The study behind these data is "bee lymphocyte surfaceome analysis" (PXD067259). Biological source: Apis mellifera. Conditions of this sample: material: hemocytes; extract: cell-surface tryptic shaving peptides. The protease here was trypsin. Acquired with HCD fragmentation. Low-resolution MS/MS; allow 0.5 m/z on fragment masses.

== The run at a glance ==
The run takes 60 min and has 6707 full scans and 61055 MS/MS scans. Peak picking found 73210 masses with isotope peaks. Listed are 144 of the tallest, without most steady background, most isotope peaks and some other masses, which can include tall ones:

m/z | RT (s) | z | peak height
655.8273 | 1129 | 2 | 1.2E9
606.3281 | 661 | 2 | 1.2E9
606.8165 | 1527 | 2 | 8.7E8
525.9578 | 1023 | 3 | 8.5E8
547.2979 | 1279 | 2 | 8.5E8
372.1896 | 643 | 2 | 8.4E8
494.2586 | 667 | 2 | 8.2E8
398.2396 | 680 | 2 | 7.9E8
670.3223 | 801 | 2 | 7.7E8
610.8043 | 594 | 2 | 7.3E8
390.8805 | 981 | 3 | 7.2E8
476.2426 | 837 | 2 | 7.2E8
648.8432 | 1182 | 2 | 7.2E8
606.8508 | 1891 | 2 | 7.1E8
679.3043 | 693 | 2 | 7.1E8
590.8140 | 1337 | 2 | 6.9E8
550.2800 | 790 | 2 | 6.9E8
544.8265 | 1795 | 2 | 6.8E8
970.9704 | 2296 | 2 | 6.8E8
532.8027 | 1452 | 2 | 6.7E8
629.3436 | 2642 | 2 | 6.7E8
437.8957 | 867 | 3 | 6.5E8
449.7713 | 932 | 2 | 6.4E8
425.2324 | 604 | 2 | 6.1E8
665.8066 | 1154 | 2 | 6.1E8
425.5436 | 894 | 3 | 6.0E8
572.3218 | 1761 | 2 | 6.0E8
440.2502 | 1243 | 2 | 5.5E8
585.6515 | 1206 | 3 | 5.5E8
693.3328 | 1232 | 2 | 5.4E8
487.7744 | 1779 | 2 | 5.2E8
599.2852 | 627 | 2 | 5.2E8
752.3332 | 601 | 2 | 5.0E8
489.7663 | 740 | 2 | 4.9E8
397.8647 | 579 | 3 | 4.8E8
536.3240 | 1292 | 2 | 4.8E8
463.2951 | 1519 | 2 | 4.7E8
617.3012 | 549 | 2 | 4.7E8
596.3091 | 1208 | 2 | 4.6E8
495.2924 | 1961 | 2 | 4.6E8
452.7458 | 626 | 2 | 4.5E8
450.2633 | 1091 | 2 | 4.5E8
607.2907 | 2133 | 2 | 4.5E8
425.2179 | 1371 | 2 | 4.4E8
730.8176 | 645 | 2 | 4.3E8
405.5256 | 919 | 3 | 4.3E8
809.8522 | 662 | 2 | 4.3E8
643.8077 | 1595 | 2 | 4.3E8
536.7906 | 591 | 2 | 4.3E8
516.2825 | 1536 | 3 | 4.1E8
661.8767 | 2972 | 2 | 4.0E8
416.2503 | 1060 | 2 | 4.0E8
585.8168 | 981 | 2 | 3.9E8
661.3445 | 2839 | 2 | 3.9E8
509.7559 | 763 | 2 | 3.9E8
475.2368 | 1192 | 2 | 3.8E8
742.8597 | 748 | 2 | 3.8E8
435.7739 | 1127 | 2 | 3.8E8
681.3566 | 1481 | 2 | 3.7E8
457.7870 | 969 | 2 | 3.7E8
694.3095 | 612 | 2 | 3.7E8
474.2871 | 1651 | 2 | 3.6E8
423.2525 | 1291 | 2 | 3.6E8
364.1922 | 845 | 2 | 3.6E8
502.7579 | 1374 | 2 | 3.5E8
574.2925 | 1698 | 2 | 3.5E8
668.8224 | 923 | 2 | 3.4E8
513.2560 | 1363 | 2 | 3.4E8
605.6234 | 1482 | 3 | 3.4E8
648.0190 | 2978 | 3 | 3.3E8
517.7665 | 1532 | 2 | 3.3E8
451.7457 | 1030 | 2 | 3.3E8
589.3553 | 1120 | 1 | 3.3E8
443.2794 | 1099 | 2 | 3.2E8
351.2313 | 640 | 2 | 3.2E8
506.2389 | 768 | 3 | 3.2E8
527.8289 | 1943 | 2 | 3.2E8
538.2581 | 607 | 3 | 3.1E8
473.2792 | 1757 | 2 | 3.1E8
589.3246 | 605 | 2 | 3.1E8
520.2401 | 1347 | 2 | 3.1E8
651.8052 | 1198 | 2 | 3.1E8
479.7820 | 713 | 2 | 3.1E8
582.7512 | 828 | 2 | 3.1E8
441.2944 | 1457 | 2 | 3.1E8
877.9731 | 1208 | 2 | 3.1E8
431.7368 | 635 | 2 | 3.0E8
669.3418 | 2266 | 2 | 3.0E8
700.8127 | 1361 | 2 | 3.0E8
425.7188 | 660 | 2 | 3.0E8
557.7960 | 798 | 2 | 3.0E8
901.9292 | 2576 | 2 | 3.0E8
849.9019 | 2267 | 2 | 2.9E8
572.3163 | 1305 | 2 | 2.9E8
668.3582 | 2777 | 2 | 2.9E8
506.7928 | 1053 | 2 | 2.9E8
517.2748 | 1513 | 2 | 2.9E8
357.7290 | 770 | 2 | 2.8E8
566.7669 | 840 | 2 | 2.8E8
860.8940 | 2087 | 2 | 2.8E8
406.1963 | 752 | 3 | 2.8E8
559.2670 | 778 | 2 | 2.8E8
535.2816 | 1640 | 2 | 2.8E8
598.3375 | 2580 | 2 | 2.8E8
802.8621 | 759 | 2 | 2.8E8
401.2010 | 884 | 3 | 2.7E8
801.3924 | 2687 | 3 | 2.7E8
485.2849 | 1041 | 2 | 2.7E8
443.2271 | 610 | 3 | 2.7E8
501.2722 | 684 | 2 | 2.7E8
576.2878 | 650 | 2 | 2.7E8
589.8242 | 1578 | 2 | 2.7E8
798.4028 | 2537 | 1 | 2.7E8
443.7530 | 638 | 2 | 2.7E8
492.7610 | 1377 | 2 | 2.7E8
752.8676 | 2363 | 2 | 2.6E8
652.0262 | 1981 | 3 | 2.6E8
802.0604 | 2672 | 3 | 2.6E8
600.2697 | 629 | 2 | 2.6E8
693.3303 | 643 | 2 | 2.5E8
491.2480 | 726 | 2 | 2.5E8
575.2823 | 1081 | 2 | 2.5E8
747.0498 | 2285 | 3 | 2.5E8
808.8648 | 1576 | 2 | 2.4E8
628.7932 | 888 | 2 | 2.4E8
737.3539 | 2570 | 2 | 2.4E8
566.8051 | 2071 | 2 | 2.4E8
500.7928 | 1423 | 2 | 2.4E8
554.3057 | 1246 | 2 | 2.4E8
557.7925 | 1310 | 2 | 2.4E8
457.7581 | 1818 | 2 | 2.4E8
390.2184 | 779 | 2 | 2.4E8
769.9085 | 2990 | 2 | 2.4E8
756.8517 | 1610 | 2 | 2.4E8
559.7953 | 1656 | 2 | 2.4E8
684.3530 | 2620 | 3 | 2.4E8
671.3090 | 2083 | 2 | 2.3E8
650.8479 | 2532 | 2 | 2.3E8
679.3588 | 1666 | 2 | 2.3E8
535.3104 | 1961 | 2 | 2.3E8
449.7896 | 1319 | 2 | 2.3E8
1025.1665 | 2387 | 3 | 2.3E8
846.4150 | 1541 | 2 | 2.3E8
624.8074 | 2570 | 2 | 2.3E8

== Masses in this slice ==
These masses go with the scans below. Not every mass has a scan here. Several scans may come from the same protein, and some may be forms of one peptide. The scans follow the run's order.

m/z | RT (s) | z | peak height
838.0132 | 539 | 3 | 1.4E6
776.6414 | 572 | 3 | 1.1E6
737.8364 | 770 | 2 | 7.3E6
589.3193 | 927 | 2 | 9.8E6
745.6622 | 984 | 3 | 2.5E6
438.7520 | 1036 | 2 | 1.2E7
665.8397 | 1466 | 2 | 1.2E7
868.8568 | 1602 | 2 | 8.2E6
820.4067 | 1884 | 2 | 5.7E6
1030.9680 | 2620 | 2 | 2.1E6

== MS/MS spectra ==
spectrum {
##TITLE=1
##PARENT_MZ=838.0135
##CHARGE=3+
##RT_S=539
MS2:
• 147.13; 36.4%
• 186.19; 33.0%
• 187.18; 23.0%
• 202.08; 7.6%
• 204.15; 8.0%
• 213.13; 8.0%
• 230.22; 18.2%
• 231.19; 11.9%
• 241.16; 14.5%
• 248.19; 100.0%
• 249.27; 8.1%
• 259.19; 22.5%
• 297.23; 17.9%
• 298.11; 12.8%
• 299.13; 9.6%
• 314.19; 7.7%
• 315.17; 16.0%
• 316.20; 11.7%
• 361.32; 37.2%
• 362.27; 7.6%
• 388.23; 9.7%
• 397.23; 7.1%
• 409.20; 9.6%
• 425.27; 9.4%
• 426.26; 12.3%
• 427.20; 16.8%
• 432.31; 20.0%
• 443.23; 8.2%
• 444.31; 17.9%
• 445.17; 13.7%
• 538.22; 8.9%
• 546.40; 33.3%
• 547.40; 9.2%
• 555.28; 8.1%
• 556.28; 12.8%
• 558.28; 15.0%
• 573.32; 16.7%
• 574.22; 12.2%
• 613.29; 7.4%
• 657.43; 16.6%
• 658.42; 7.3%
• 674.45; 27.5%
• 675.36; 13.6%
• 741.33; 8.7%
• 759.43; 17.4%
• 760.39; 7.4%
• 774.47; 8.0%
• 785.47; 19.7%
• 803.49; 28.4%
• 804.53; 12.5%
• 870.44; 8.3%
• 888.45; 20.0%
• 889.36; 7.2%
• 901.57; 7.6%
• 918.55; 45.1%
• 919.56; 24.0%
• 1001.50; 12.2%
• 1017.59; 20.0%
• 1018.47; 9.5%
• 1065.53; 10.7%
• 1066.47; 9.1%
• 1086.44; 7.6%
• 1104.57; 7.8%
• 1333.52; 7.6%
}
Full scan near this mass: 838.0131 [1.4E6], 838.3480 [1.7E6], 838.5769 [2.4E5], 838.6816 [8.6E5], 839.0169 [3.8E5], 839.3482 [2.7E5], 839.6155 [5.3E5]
Fragment annotation:
147.13	y1
186.19	b2
230.22	y2-H2O
248.19	y2
297.23	b3-H2O
315.17	b3
361.32	y3
362.27	y3 M+1
426.26	b4-H2O
427.20	b4-NH3
432.31	y4
444.31	b4
546.40	y5
547.40	y5 M+1
555.28	b5-H2O
556.28	b5-NH3
573.32	b5
613.29	b6-NH3
657.43	y6-NH3
674.45	y6
675.36	y6 M+1
741.33	b7-H2O
759.43	b7
760.39	b7 M+1
785.47	y7-H2O
803.49	y7
804.53	y7 M+1
870.44	b8-H2O
888.45	b8
889.36	b8 M+1
901.57	y8-NH3
918.55	y8
919.56	y8 M+1
1017.59	b9
1018.47	b9 M+1
1065.53	y9
1066.47	y9 M+1
1086.44	b10-H2O
1104.57	b10
1333.52	b12
Top hit: GKEEEGEEESNDNM(ox)DEQNAITK
Confidence: 99%
Not ruled out: none close
From: Uncharacterized protein LOC409665 isoform X1 (LOC409665, A0A7M7MUX1)

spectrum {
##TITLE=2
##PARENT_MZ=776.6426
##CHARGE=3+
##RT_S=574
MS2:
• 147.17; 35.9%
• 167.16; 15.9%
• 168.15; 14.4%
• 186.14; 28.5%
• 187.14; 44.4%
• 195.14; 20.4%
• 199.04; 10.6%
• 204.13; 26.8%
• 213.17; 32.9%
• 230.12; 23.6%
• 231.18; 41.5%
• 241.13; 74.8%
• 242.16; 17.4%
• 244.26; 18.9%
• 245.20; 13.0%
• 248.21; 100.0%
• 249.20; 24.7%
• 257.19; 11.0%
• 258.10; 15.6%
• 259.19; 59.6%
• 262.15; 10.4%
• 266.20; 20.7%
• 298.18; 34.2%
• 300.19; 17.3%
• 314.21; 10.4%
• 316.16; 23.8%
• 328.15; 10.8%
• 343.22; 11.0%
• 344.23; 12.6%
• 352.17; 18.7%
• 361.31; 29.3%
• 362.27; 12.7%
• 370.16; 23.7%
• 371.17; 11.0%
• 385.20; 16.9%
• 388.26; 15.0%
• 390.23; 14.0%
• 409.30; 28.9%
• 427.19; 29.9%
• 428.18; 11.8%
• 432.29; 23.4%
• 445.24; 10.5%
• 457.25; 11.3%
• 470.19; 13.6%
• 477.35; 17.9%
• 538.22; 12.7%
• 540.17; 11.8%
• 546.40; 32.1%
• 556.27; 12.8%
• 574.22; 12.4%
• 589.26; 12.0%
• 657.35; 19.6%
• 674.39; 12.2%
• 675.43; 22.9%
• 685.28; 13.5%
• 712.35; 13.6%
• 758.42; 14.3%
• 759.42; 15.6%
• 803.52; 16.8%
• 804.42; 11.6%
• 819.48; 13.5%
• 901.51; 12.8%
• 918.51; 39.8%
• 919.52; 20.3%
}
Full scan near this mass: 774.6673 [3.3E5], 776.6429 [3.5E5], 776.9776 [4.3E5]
Fragment annotation:
147.17	y1
231.18	a2
241.13	b2-H2O
248.21	y2
259.19	b2
344.23	y3-NH3
361.31	y3
370.16	b3-H2O
388.26	b3
427.19	b4-H2O
428.18	b4-H2O M+1
432.29	y4
445.24	b4
546.40	y5
556.27	b5-H2O
574.22	b5
674.39	y6
685.28	b6-H2O
803.52	y7
901.51	y8-NH3
918.51	y8
919.52	y8 M+1
Top hit: EEEGEEESNDNM(ox)DEQNAITK selected as M+1
Confidence: 99%
Not ruled out: none close
From: Uncharacterized protein LOC409665 isoform X1 (LOC409665, A0A7M7MUX1)

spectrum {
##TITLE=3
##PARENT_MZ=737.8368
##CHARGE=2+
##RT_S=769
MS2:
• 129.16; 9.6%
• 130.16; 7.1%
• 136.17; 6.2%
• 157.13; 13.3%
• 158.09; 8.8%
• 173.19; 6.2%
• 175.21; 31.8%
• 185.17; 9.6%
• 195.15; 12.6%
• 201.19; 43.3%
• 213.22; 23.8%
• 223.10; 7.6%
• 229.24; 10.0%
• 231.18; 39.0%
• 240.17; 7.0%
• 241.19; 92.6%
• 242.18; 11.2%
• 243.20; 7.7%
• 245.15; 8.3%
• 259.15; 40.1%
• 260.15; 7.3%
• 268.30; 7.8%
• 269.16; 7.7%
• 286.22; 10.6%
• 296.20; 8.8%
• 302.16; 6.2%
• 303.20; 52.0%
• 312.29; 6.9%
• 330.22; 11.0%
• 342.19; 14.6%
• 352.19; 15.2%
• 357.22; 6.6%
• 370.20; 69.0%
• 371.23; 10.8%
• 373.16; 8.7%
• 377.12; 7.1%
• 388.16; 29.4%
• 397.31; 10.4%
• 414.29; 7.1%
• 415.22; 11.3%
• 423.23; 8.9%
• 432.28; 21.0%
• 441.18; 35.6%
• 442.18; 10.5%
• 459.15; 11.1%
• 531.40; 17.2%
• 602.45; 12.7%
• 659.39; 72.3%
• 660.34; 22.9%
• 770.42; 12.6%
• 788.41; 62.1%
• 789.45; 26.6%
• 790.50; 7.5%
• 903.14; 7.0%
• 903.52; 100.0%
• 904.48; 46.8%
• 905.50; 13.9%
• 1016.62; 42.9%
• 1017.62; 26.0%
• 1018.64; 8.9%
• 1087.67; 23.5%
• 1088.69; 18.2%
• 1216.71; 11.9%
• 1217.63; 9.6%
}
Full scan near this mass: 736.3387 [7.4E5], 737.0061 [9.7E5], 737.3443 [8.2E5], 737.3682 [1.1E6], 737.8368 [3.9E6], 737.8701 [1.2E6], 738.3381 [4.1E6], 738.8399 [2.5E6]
Fragment annotation:
157.13	y1-H2O
175.21	y1
231.18	a2
241.19	b2-H2O
259.15	b2
286.22	y2-NH3
303.20	y2
330.22	y6++
370.20	b3-H2O
371.23	b3-H2O M+1
388.16	b3
414.29	y3-H2O
415.22	y3-NH3
432.28	y3
441.18	b4-H2O
442.18	b4-H2O M+1
459.15	b4
531.40	y4
602.45	y5
659.39	y6
660.34	y6 M+1
770.42	y7-H2O
788.41	y7
789.45	y7 M+1
903.52	y8
904.48	y8 M+1
1016.62	y9
1017.62	y9 M+1
1087.67	y10
1088.69	y10 M+1
1216.71	y11
1217.63	y11 M+1
Top hit: EEEALDEGAVEQR
Confidence: 99%
Not ruled out: none close
From: Uncharacterized protein LOC409665 isoform X1 (LOC409665, A0A7M7MUX1)

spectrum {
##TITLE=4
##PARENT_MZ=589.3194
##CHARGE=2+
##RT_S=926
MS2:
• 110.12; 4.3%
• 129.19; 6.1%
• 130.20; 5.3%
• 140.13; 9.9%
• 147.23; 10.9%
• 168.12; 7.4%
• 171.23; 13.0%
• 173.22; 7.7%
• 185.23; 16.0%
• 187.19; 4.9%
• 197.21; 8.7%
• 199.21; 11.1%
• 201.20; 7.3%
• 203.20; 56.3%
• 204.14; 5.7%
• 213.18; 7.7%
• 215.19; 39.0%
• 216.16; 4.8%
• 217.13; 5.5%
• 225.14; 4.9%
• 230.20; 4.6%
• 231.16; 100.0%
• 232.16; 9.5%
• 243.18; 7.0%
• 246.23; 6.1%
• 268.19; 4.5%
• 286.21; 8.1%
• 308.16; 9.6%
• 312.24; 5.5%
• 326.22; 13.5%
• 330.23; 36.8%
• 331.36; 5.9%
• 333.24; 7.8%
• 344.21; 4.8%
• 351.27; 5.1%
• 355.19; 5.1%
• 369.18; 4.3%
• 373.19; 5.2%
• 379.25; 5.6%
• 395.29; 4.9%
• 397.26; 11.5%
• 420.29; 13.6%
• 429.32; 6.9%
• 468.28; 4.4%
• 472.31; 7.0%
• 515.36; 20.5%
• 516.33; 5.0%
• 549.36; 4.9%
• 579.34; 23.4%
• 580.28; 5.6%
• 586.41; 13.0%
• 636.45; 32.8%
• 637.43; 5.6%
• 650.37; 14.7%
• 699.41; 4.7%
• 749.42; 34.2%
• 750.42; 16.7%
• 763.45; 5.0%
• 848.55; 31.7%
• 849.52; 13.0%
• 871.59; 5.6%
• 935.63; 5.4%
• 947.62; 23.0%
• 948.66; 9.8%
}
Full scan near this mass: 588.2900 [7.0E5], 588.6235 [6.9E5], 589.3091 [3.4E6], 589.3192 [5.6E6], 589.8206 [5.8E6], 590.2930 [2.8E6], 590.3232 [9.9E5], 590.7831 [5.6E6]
Fragment annotation:
129.19	y1-H2O
147.23	y1
203.20	a2
213.18	b2-H2O
231.16	b2
246.23	y2
312.24	b3-H2O
330.23	b3
333.24	y3
420.29	y4
429.32	b4
549.36	y5
636.45	y6
637.43	y6 M+1
749.42	y7
750.42	y7 M+1
848.55	y8
849.52	y8 M+1
947.62	y9
948.66	y9 M+1
Top hit: TEVVISESSVK
Confidence: 99%
Not ruled out: none close
From: Uncharacterized protein LOC409665 isoform X1 (LOC409665, A0A7M7MUX1)

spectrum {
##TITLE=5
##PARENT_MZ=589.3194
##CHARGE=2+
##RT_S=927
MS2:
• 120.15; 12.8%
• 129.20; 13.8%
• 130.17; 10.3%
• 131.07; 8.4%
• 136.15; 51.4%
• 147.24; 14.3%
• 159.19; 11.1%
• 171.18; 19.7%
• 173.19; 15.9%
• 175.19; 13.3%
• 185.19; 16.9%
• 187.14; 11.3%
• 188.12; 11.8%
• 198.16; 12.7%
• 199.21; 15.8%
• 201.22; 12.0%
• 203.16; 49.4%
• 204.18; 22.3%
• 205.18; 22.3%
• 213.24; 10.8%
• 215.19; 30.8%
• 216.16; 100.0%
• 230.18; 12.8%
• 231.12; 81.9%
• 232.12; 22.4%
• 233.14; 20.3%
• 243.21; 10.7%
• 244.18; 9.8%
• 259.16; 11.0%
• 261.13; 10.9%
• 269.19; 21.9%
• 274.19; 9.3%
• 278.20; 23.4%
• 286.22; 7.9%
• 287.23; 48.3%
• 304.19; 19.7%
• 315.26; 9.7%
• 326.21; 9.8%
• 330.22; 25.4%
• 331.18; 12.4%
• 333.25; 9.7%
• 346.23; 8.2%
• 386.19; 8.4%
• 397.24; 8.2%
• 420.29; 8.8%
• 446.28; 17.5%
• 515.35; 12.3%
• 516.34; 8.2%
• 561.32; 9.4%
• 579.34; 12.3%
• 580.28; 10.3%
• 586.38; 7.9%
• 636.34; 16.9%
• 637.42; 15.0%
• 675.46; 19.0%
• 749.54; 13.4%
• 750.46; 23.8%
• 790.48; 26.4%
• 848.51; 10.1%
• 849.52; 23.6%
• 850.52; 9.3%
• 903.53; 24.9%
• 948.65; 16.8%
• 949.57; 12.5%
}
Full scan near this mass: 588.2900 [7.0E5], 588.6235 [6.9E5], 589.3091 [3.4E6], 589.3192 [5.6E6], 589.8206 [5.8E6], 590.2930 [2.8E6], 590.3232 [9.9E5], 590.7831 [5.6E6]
The same precursor as scan 4 and at about the same time. Recurring here: scan 4's b2, b3, y1, y3, y4, y6, y7 and y8.
Fragment annotation:
129.20	y1-H2O
147.24	y1
203.16	a2
213.24	b2-H2O
231.12	b2
315.26	y3-H2O
330.22	b3
333.25	y3
420.29	y4
636.34	y6
749.54	y7
848.51	y8
Top hit: TEVVISESSVK
Confidence: 99%
Not ruled out: none close
From: Uncharacterized protein LOC409665 isoform X1 (LOC409665, A0A7M7MUX1)

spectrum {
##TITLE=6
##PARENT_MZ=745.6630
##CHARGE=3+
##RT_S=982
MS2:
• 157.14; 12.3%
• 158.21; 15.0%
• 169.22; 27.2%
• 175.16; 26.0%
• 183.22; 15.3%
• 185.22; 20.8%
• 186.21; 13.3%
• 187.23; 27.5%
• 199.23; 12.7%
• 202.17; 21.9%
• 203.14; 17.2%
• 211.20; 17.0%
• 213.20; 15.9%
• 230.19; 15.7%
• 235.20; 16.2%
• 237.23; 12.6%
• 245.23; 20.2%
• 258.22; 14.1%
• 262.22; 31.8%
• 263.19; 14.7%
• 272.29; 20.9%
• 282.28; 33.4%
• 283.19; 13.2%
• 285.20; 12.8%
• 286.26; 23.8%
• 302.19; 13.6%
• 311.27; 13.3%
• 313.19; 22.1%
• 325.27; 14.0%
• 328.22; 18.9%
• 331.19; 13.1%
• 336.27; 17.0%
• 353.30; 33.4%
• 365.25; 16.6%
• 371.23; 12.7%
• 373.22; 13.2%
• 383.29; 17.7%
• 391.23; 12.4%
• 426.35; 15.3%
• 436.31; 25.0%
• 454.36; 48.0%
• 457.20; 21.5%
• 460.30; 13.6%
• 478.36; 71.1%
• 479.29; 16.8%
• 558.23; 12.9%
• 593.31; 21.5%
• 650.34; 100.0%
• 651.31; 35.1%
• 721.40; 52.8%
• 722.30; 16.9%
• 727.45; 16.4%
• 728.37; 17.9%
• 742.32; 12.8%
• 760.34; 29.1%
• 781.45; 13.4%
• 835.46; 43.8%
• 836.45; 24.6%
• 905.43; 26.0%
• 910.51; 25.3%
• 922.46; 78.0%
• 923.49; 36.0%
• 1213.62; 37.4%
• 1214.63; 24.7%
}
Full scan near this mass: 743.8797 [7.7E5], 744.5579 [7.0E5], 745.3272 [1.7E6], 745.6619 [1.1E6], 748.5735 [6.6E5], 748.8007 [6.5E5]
Fragment annotation:
158.21	y1-NH3
169.22	b2
175.16	y1
245.23	y2-NH3
262.22	y2
282.28	b3
325.27	a4
353.30	b4
373.22	y3-H2O
391.23	y3
426.35	a5
436.31	b5-H2O
454.36	b5
460.30	y4-H2O
478.36	y4
479.29	y4 M+1
593.31	y5
650.34	y6
651.31	y6 M+1
721.40	y7
722.30	y7 M+1
727.45	y14++
781.45	b8
835.46	y8
836.45	y8 M+1
905.43	y9-NH3
910.51	b9
922.46	y9
923.49	y9 M+1
1213.62	b12
1214.63	b12 M+1
Top hit: APLATPDDETSDVSNAGDSESR selected as M+1
Confidence: 99%
Not ruled out: none close
From: Uncharacterized protein LOC409665 isoform X1 (LOC409665, A0A7M7MUX1)

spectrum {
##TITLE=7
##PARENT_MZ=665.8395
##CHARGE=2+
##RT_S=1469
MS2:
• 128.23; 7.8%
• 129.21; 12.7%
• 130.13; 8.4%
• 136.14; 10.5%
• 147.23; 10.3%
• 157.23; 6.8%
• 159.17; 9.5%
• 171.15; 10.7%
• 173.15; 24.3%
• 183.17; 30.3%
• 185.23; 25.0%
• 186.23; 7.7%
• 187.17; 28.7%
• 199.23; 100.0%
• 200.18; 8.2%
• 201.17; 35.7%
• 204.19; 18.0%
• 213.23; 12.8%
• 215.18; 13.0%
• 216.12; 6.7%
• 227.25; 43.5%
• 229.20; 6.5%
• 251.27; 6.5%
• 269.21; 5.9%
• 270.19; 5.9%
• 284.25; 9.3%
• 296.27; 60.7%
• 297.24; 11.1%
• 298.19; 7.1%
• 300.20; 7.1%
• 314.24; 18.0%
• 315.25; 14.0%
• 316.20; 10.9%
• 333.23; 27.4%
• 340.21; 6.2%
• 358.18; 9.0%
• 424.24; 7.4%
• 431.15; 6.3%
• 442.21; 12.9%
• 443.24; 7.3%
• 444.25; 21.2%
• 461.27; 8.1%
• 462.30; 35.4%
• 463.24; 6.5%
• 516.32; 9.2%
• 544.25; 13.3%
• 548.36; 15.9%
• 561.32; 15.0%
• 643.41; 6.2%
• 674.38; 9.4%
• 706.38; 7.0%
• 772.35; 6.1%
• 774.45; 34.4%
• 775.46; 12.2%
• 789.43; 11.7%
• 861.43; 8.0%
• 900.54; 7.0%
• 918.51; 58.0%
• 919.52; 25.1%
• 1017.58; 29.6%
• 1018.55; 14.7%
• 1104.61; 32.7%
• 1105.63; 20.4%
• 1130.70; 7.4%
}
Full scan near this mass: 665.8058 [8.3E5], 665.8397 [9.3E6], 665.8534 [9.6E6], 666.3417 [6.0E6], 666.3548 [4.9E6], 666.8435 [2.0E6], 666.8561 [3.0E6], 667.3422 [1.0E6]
Fragment annotation:
129.21	y1-H2O
147.23	y1
187.17	y2-NH3
199.23	a2
204.19	y2
227.25	b2
284.25	b3
333.23	y3
444.25	y4-H2O
462.30	y4
463.24	y4 M+1
561.32	y5
674.38	y6
772.35	y7-NH3
789.43	y7
900.54	y8-H2O
918.51	y8
919.52	y8 M+1
1104.61	y10
1105.63	y10 M+1
Top hit: ILGEEDLVEEGK
Confidence: 99%
Not ruled out: none close
From: Uncharacterized protein LOC409665 isoform X1 (LOC409665, A0A7M7MUX1)

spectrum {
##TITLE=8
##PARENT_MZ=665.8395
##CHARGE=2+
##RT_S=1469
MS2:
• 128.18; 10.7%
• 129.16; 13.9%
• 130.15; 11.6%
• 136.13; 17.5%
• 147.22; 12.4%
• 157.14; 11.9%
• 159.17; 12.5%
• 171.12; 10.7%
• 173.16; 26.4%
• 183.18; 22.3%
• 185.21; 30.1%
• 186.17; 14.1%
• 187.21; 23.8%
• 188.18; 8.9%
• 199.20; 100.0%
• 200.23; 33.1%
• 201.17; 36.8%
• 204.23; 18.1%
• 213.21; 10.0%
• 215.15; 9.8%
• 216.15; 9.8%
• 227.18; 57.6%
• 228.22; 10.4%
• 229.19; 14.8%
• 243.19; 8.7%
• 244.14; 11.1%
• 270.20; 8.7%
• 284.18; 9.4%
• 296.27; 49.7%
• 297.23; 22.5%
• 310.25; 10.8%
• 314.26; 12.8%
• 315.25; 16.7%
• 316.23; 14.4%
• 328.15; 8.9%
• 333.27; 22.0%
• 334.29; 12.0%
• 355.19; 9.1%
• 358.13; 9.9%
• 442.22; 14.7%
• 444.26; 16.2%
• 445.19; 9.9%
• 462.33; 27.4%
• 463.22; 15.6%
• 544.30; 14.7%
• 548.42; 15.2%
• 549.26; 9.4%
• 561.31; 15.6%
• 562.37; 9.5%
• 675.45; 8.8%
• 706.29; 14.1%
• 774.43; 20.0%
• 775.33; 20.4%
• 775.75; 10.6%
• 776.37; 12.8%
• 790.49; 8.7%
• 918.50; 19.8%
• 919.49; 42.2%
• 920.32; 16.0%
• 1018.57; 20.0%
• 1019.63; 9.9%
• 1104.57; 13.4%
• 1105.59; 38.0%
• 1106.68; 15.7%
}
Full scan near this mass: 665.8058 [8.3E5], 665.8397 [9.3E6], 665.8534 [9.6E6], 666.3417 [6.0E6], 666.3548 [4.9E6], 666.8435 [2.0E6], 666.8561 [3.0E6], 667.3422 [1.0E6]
Same precursor as scan 7 and at about the same time. Recurring here: scan 7's b3, y1, y2, y3, y4, y5, y8 and y10.
Fragment annotation:
129.16	y1-H2O
147.22	y1
187.21	y2-NH3
199.20	a2
204.23	y2
227.18	b2
284.18	b3
315.25	y3-H2O
333.27	y3
444.26	y4-H2O
462.33	y4
561.31	y5
918.50	y8
1104.57	y10
Top hit: ILGEEDLVEEGK
Confidence: 99%
Not ruled out: none close
From: Uncharacterized protein LOC409665 isoform X1 (LOC409665, A0A7M7MUX1)

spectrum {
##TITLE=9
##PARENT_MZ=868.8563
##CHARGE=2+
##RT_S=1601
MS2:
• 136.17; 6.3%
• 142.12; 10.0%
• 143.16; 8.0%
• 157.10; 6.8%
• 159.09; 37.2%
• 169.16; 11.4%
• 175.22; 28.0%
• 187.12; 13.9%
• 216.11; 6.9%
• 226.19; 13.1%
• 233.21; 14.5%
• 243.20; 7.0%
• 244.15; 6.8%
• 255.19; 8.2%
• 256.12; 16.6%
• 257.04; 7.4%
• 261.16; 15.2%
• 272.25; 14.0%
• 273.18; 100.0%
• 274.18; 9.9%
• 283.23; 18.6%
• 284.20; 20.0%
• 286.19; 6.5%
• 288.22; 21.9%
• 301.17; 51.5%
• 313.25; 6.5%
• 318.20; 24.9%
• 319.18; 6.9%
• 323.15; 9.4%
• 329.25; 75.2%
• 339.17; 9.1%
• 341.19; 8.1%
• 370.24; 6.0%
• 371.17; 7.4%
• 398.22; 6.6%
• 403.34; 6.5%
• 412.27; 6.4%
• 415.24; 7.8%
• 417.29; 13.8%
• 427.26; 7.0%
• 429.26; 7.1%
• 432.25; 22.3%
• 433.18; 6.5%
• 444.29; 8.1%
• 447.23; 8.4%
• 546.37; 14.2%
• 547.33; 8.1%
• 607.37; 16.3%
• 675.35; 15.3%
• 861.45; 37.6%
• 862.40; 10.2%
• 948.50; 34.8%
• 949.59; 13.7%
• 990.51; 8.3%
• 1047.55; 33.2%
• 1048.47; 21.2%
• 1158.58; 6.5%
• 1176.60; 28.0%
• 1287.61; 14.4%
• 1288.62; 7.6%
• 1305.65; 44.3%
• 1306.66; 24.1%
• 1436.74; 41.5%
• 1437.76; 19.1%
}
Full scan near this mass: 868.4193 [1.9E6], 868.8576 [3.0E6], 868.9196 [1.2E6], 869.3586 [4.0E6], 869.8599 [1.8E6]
Fragment annotation:
157.10	y1-H2O
159.09	Imm-W
175.22	y1
273.18	a2
283.23	b2-H2O
284.20	b2-NH3
288.22	y2
301.17	b2
415.24	b3-NH3
417.29	y3
432.25	b3
433.18	b3 M+1
546.37	y4
675.35	y5
861.45	y7
862.40	y7 M+1
990.51	y8
1047.55	y9
1048.47	y9 M+1
1158.58	y10-H2O
1176.60	y10
1287.61	y11-H2O
1305.65	y11
1306.66	y11 M+1
1436.74	y12
1437.76	y12 M+1
Top hit: NWMEEGEGEEEELR
Confidence: 99%
Not ruled out: none close
From: Uncharacterized protein LOC409665 isoform X1 (LOC409665, A0A7M7MUX1)

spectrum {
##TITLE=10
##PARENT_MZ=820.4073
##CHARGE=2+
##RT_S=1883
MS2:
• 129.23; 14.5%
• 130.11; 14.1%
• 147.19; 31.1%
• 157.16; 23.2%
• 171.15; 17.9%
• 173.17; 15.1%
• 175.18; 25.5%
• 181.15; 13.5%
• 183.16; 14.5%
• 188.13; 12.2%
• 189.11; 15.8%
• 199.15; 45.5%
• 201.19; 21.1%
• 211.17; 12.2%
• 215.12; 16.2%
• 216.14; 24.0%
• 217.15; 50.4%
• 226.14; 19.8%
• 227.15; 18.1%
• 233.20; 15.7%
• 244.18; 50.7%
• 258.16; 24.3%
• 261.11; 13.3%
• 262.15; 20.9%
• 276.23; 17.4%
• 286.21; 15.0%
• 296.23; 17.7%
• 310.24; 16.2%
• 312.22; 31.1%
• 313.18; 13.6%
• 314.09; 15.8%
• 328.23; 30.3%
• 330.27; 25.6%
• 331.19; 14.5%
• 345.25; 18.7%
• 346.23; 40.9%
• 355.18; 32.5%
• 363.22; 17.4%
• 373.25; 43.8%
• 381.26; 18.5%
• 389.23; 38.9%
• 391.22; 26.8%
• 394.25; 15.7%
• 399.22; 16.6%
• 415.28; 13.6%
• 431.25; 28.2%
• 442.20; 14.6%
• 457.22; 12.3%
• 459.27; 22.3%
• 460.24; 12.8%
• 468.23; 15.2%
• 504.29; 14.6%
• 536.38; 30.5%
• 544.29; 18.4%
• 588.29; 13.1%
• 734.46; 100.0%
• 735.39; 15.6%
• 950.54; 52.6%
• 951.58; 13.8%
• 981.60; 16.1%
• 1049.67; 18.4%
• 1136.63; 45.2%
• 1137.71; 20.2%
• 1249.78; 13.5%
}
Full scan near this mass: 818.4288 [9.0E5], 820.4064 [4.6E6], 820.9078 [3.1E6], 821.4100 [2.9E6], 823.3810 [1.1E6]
Fragment annotation:
129.23	y1-H2O
147.19	y1
157.16	b2-H2O
175.18	b2
244.18	b3-H2O
258.16	y2-H2O
262.15	b3
276.23	y2
363.22	a4
373.25	b4-H2O
389.23	y3
391.22	b4
504.29	b5
536.38	y4
734.46	y6
735.39	y6 M+1
950.54	y8
951.58	y8 M+1
1049.67	y9
1136.63	y10
1137.71	y10 M+1
1249.78	y11
Top hit: SSSELSVSEPTFIEK
Confidence: 99%
Not ruled out: none close
From: Uncharacterized protein LOC409665 isoform X1 (LOC409665, A0A7M7MUX1)

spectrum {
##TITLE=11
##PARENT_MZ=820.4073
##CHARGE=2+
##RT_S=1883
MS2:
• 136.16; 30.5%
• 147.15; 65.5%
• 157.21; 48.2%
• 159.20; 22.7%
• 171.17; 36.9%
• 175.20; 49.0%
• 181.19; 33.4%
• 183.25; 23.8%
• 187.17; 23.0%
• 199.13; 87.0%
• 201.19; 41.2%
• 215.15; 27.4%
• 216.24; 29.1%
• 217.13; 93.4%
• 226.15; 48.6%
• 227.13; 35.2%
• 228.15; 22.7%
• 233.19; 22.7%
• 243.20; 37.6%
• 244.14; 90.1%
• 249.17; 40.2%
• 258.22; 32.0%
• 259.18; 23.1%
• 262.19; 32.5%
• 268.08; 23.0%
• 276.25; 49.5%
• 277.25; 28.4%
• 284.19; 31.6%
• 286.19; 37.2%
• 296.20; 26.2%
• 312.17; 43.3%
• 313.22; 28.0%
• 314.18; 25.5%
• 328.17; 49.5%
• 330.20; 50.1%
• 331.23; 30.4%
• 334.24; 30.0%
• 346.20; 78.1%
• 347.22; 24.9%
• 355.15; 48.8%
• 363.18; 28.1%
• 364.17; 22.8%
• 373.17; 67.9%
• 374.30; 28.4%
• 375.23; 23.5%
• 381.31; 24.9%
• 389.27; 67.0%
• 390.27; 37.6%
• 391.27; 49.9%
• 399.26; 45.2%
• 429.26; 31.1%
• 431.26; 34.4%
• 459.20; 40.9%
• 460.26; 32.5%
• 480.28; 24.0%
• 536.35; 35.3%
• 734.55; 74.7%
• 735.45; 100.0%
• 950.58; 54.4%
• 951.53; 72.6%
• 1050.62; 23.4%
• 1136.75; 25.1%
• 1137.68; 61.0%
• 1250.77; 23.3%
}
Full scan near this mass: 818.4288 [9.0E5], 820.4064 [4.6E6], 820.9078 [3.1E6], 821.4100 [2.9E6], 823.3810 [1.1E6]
Same precursor as scan 10 and at about the same time. Shared peaks include scan 10's b3, b4, y2, y3, y4, y6, y8 and y10.
Fragment annotation:
147.15	y1 or a2
157.21	b2-H2O
175.20	b2
244.14	b3-H2O
262.19	b3
276.25	y2
363.18	a4
373.17	b4-H2O
389.27	y3
391.27	b4
536.35	y4
734.55	y6
950.58	y8
1136.75	y10
Top hit: SSSELSVSEPTFIEK
Confidence: 99%
Not ruled out: none close
From: Uncharacterized protein LOC409665 isoform X1 (LOC409665, A0A7M7MUX1)

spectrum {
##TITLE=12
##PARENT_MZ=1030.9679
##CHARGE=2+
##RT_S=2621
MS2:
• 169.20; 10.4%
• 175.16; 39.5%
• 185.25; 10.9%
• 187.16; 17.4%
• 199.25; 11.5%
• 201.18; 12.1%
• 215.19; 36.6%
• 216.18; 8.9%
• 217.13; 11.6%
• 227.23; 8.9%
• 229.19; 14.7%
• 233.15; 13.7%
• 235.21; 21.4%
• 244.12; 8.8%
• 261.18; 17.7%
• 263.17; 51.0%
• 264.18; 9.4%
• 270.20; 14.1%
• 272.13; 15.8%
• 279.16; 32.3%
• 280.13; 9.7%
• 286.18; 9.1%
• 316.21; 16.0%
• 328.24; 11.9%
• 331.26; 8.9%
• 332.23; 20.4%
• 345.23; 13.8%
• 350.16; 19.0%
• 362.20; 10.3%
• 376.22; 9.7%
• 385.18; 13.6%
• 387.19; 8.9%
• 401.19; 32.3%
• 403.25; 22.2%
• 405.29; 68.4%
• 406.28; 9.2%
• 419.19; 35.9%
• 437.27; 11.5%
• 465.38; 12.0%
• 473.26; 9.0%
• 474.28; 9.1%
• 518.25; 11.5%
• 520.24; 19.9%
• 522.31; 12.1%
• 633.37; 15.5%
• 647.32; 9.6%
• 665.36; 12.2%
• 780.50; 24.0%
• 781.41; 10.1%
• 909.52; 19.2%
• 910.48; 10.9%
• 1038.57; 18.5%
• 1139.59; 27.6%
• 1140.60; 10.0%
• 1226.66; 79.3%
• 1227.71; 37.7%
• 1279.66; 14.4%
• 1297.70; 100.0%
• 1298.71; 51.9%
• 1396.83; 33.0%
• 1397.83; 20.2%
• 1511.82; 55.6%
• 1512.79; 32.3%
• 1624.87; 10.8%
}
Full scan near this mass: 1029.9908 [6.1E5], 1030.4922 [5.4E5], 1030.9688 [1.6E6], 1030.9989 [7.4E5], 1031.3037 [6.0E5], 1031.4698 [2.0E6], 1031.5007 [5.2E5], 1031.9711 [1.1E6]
Fragment annotation:
175.16	y1
235.21	a2
263.17	b2
286.18	y2-H2O
332.23	b3-H2O
350.16	b3
387.19	y3-H2O
405.29	y3
406.28	y3 M+1
419.19	b4-H2O
437.27	b4
520.24	y4
522.31	a5
633.37	y5
647.32	b6-H2O
665.36	b6
780.50	y6
781.41	y6 M+1
909.52	y7
910.48	y7 M+1
1038.57	y8
1139.59	y9
1140.60	y9 M+1
1226.66	y10
1227.71	y10 M+1
1279.66	y11-H2O
1297.70	y11
1298.71	y11 M+1
1396.83	y12
1397.83	y12 M+1
1511.82	y13
1512.79	y13 M+1
1624.87	y14
Top hit: FDSSIDVASTEEFLDTER
Confidence: 99%
Not ruled out: none close
From: Uncharacterized protein LOC409665 isoform X1 (LOC409665, A0A7M7MUX1)

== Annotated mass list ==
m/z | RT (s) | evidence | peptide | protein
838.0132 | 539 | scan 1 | GKEEEGEEESNDNM(ox)DEQNAITK | Uncharacterized protein LOC409665 isoform X1 (A0A7M7MUX1)
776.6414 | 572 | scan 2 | EEEGEEESNDNM(ox)DEQNAITK selected as M+1 | Uncharacterized protein LOC409665 isoform X1 (A0A7M7MUX1)
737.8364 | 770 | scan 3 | EEEALDEGAVEQR | Uncharacterized protein LOC409665 isoform X1 (A0A7M7MUX1)
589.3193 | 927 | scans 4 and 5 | TEVVISESSVK | Uncharacterized protein LOC409665 isoform X1 (A0A7M7MUX1)
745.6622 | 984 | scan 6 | APLATPDDETSDVSNAGDSESR selected as M+1 | Uncharacterized protein LOC409665 isoform X1 (A0A7M7MUX1)
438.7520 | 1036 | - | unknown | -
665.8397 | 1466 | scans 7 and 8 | ILGEEDLVEEGK | Uncharacterized protein LOC409665 isoform X1 (A0A7M7MUX1)
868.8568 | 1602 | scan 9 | NWMEEGEGEEEELR | Uncharacterized protein LOC409665 isoform X1 (A0A7M7MUX1)
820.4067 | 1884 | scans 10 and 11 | SSSELSVSEPTFIEK | Uncharacterized protein LOC409665 isoform X1 (A0A7M7MUX1)
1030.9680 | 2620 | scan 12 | FDSSIDVASTEEFLDTER | Uncharacterized protein LOC409665 isoform X1 (A0A7M7MUX1)

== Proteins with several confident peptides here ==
- Scans 1, 2, 3, 4, 5, 6, 7, 8, 9, 10, 11 and 12: 9 peptides of Uncharacterized protein LOC409665 isoform X1 (LOC409665, A0A7M7MUX1). These scans cover residues 437-448, 482-499, 537-598, 615-627 and 640-661 of its 1625 residues.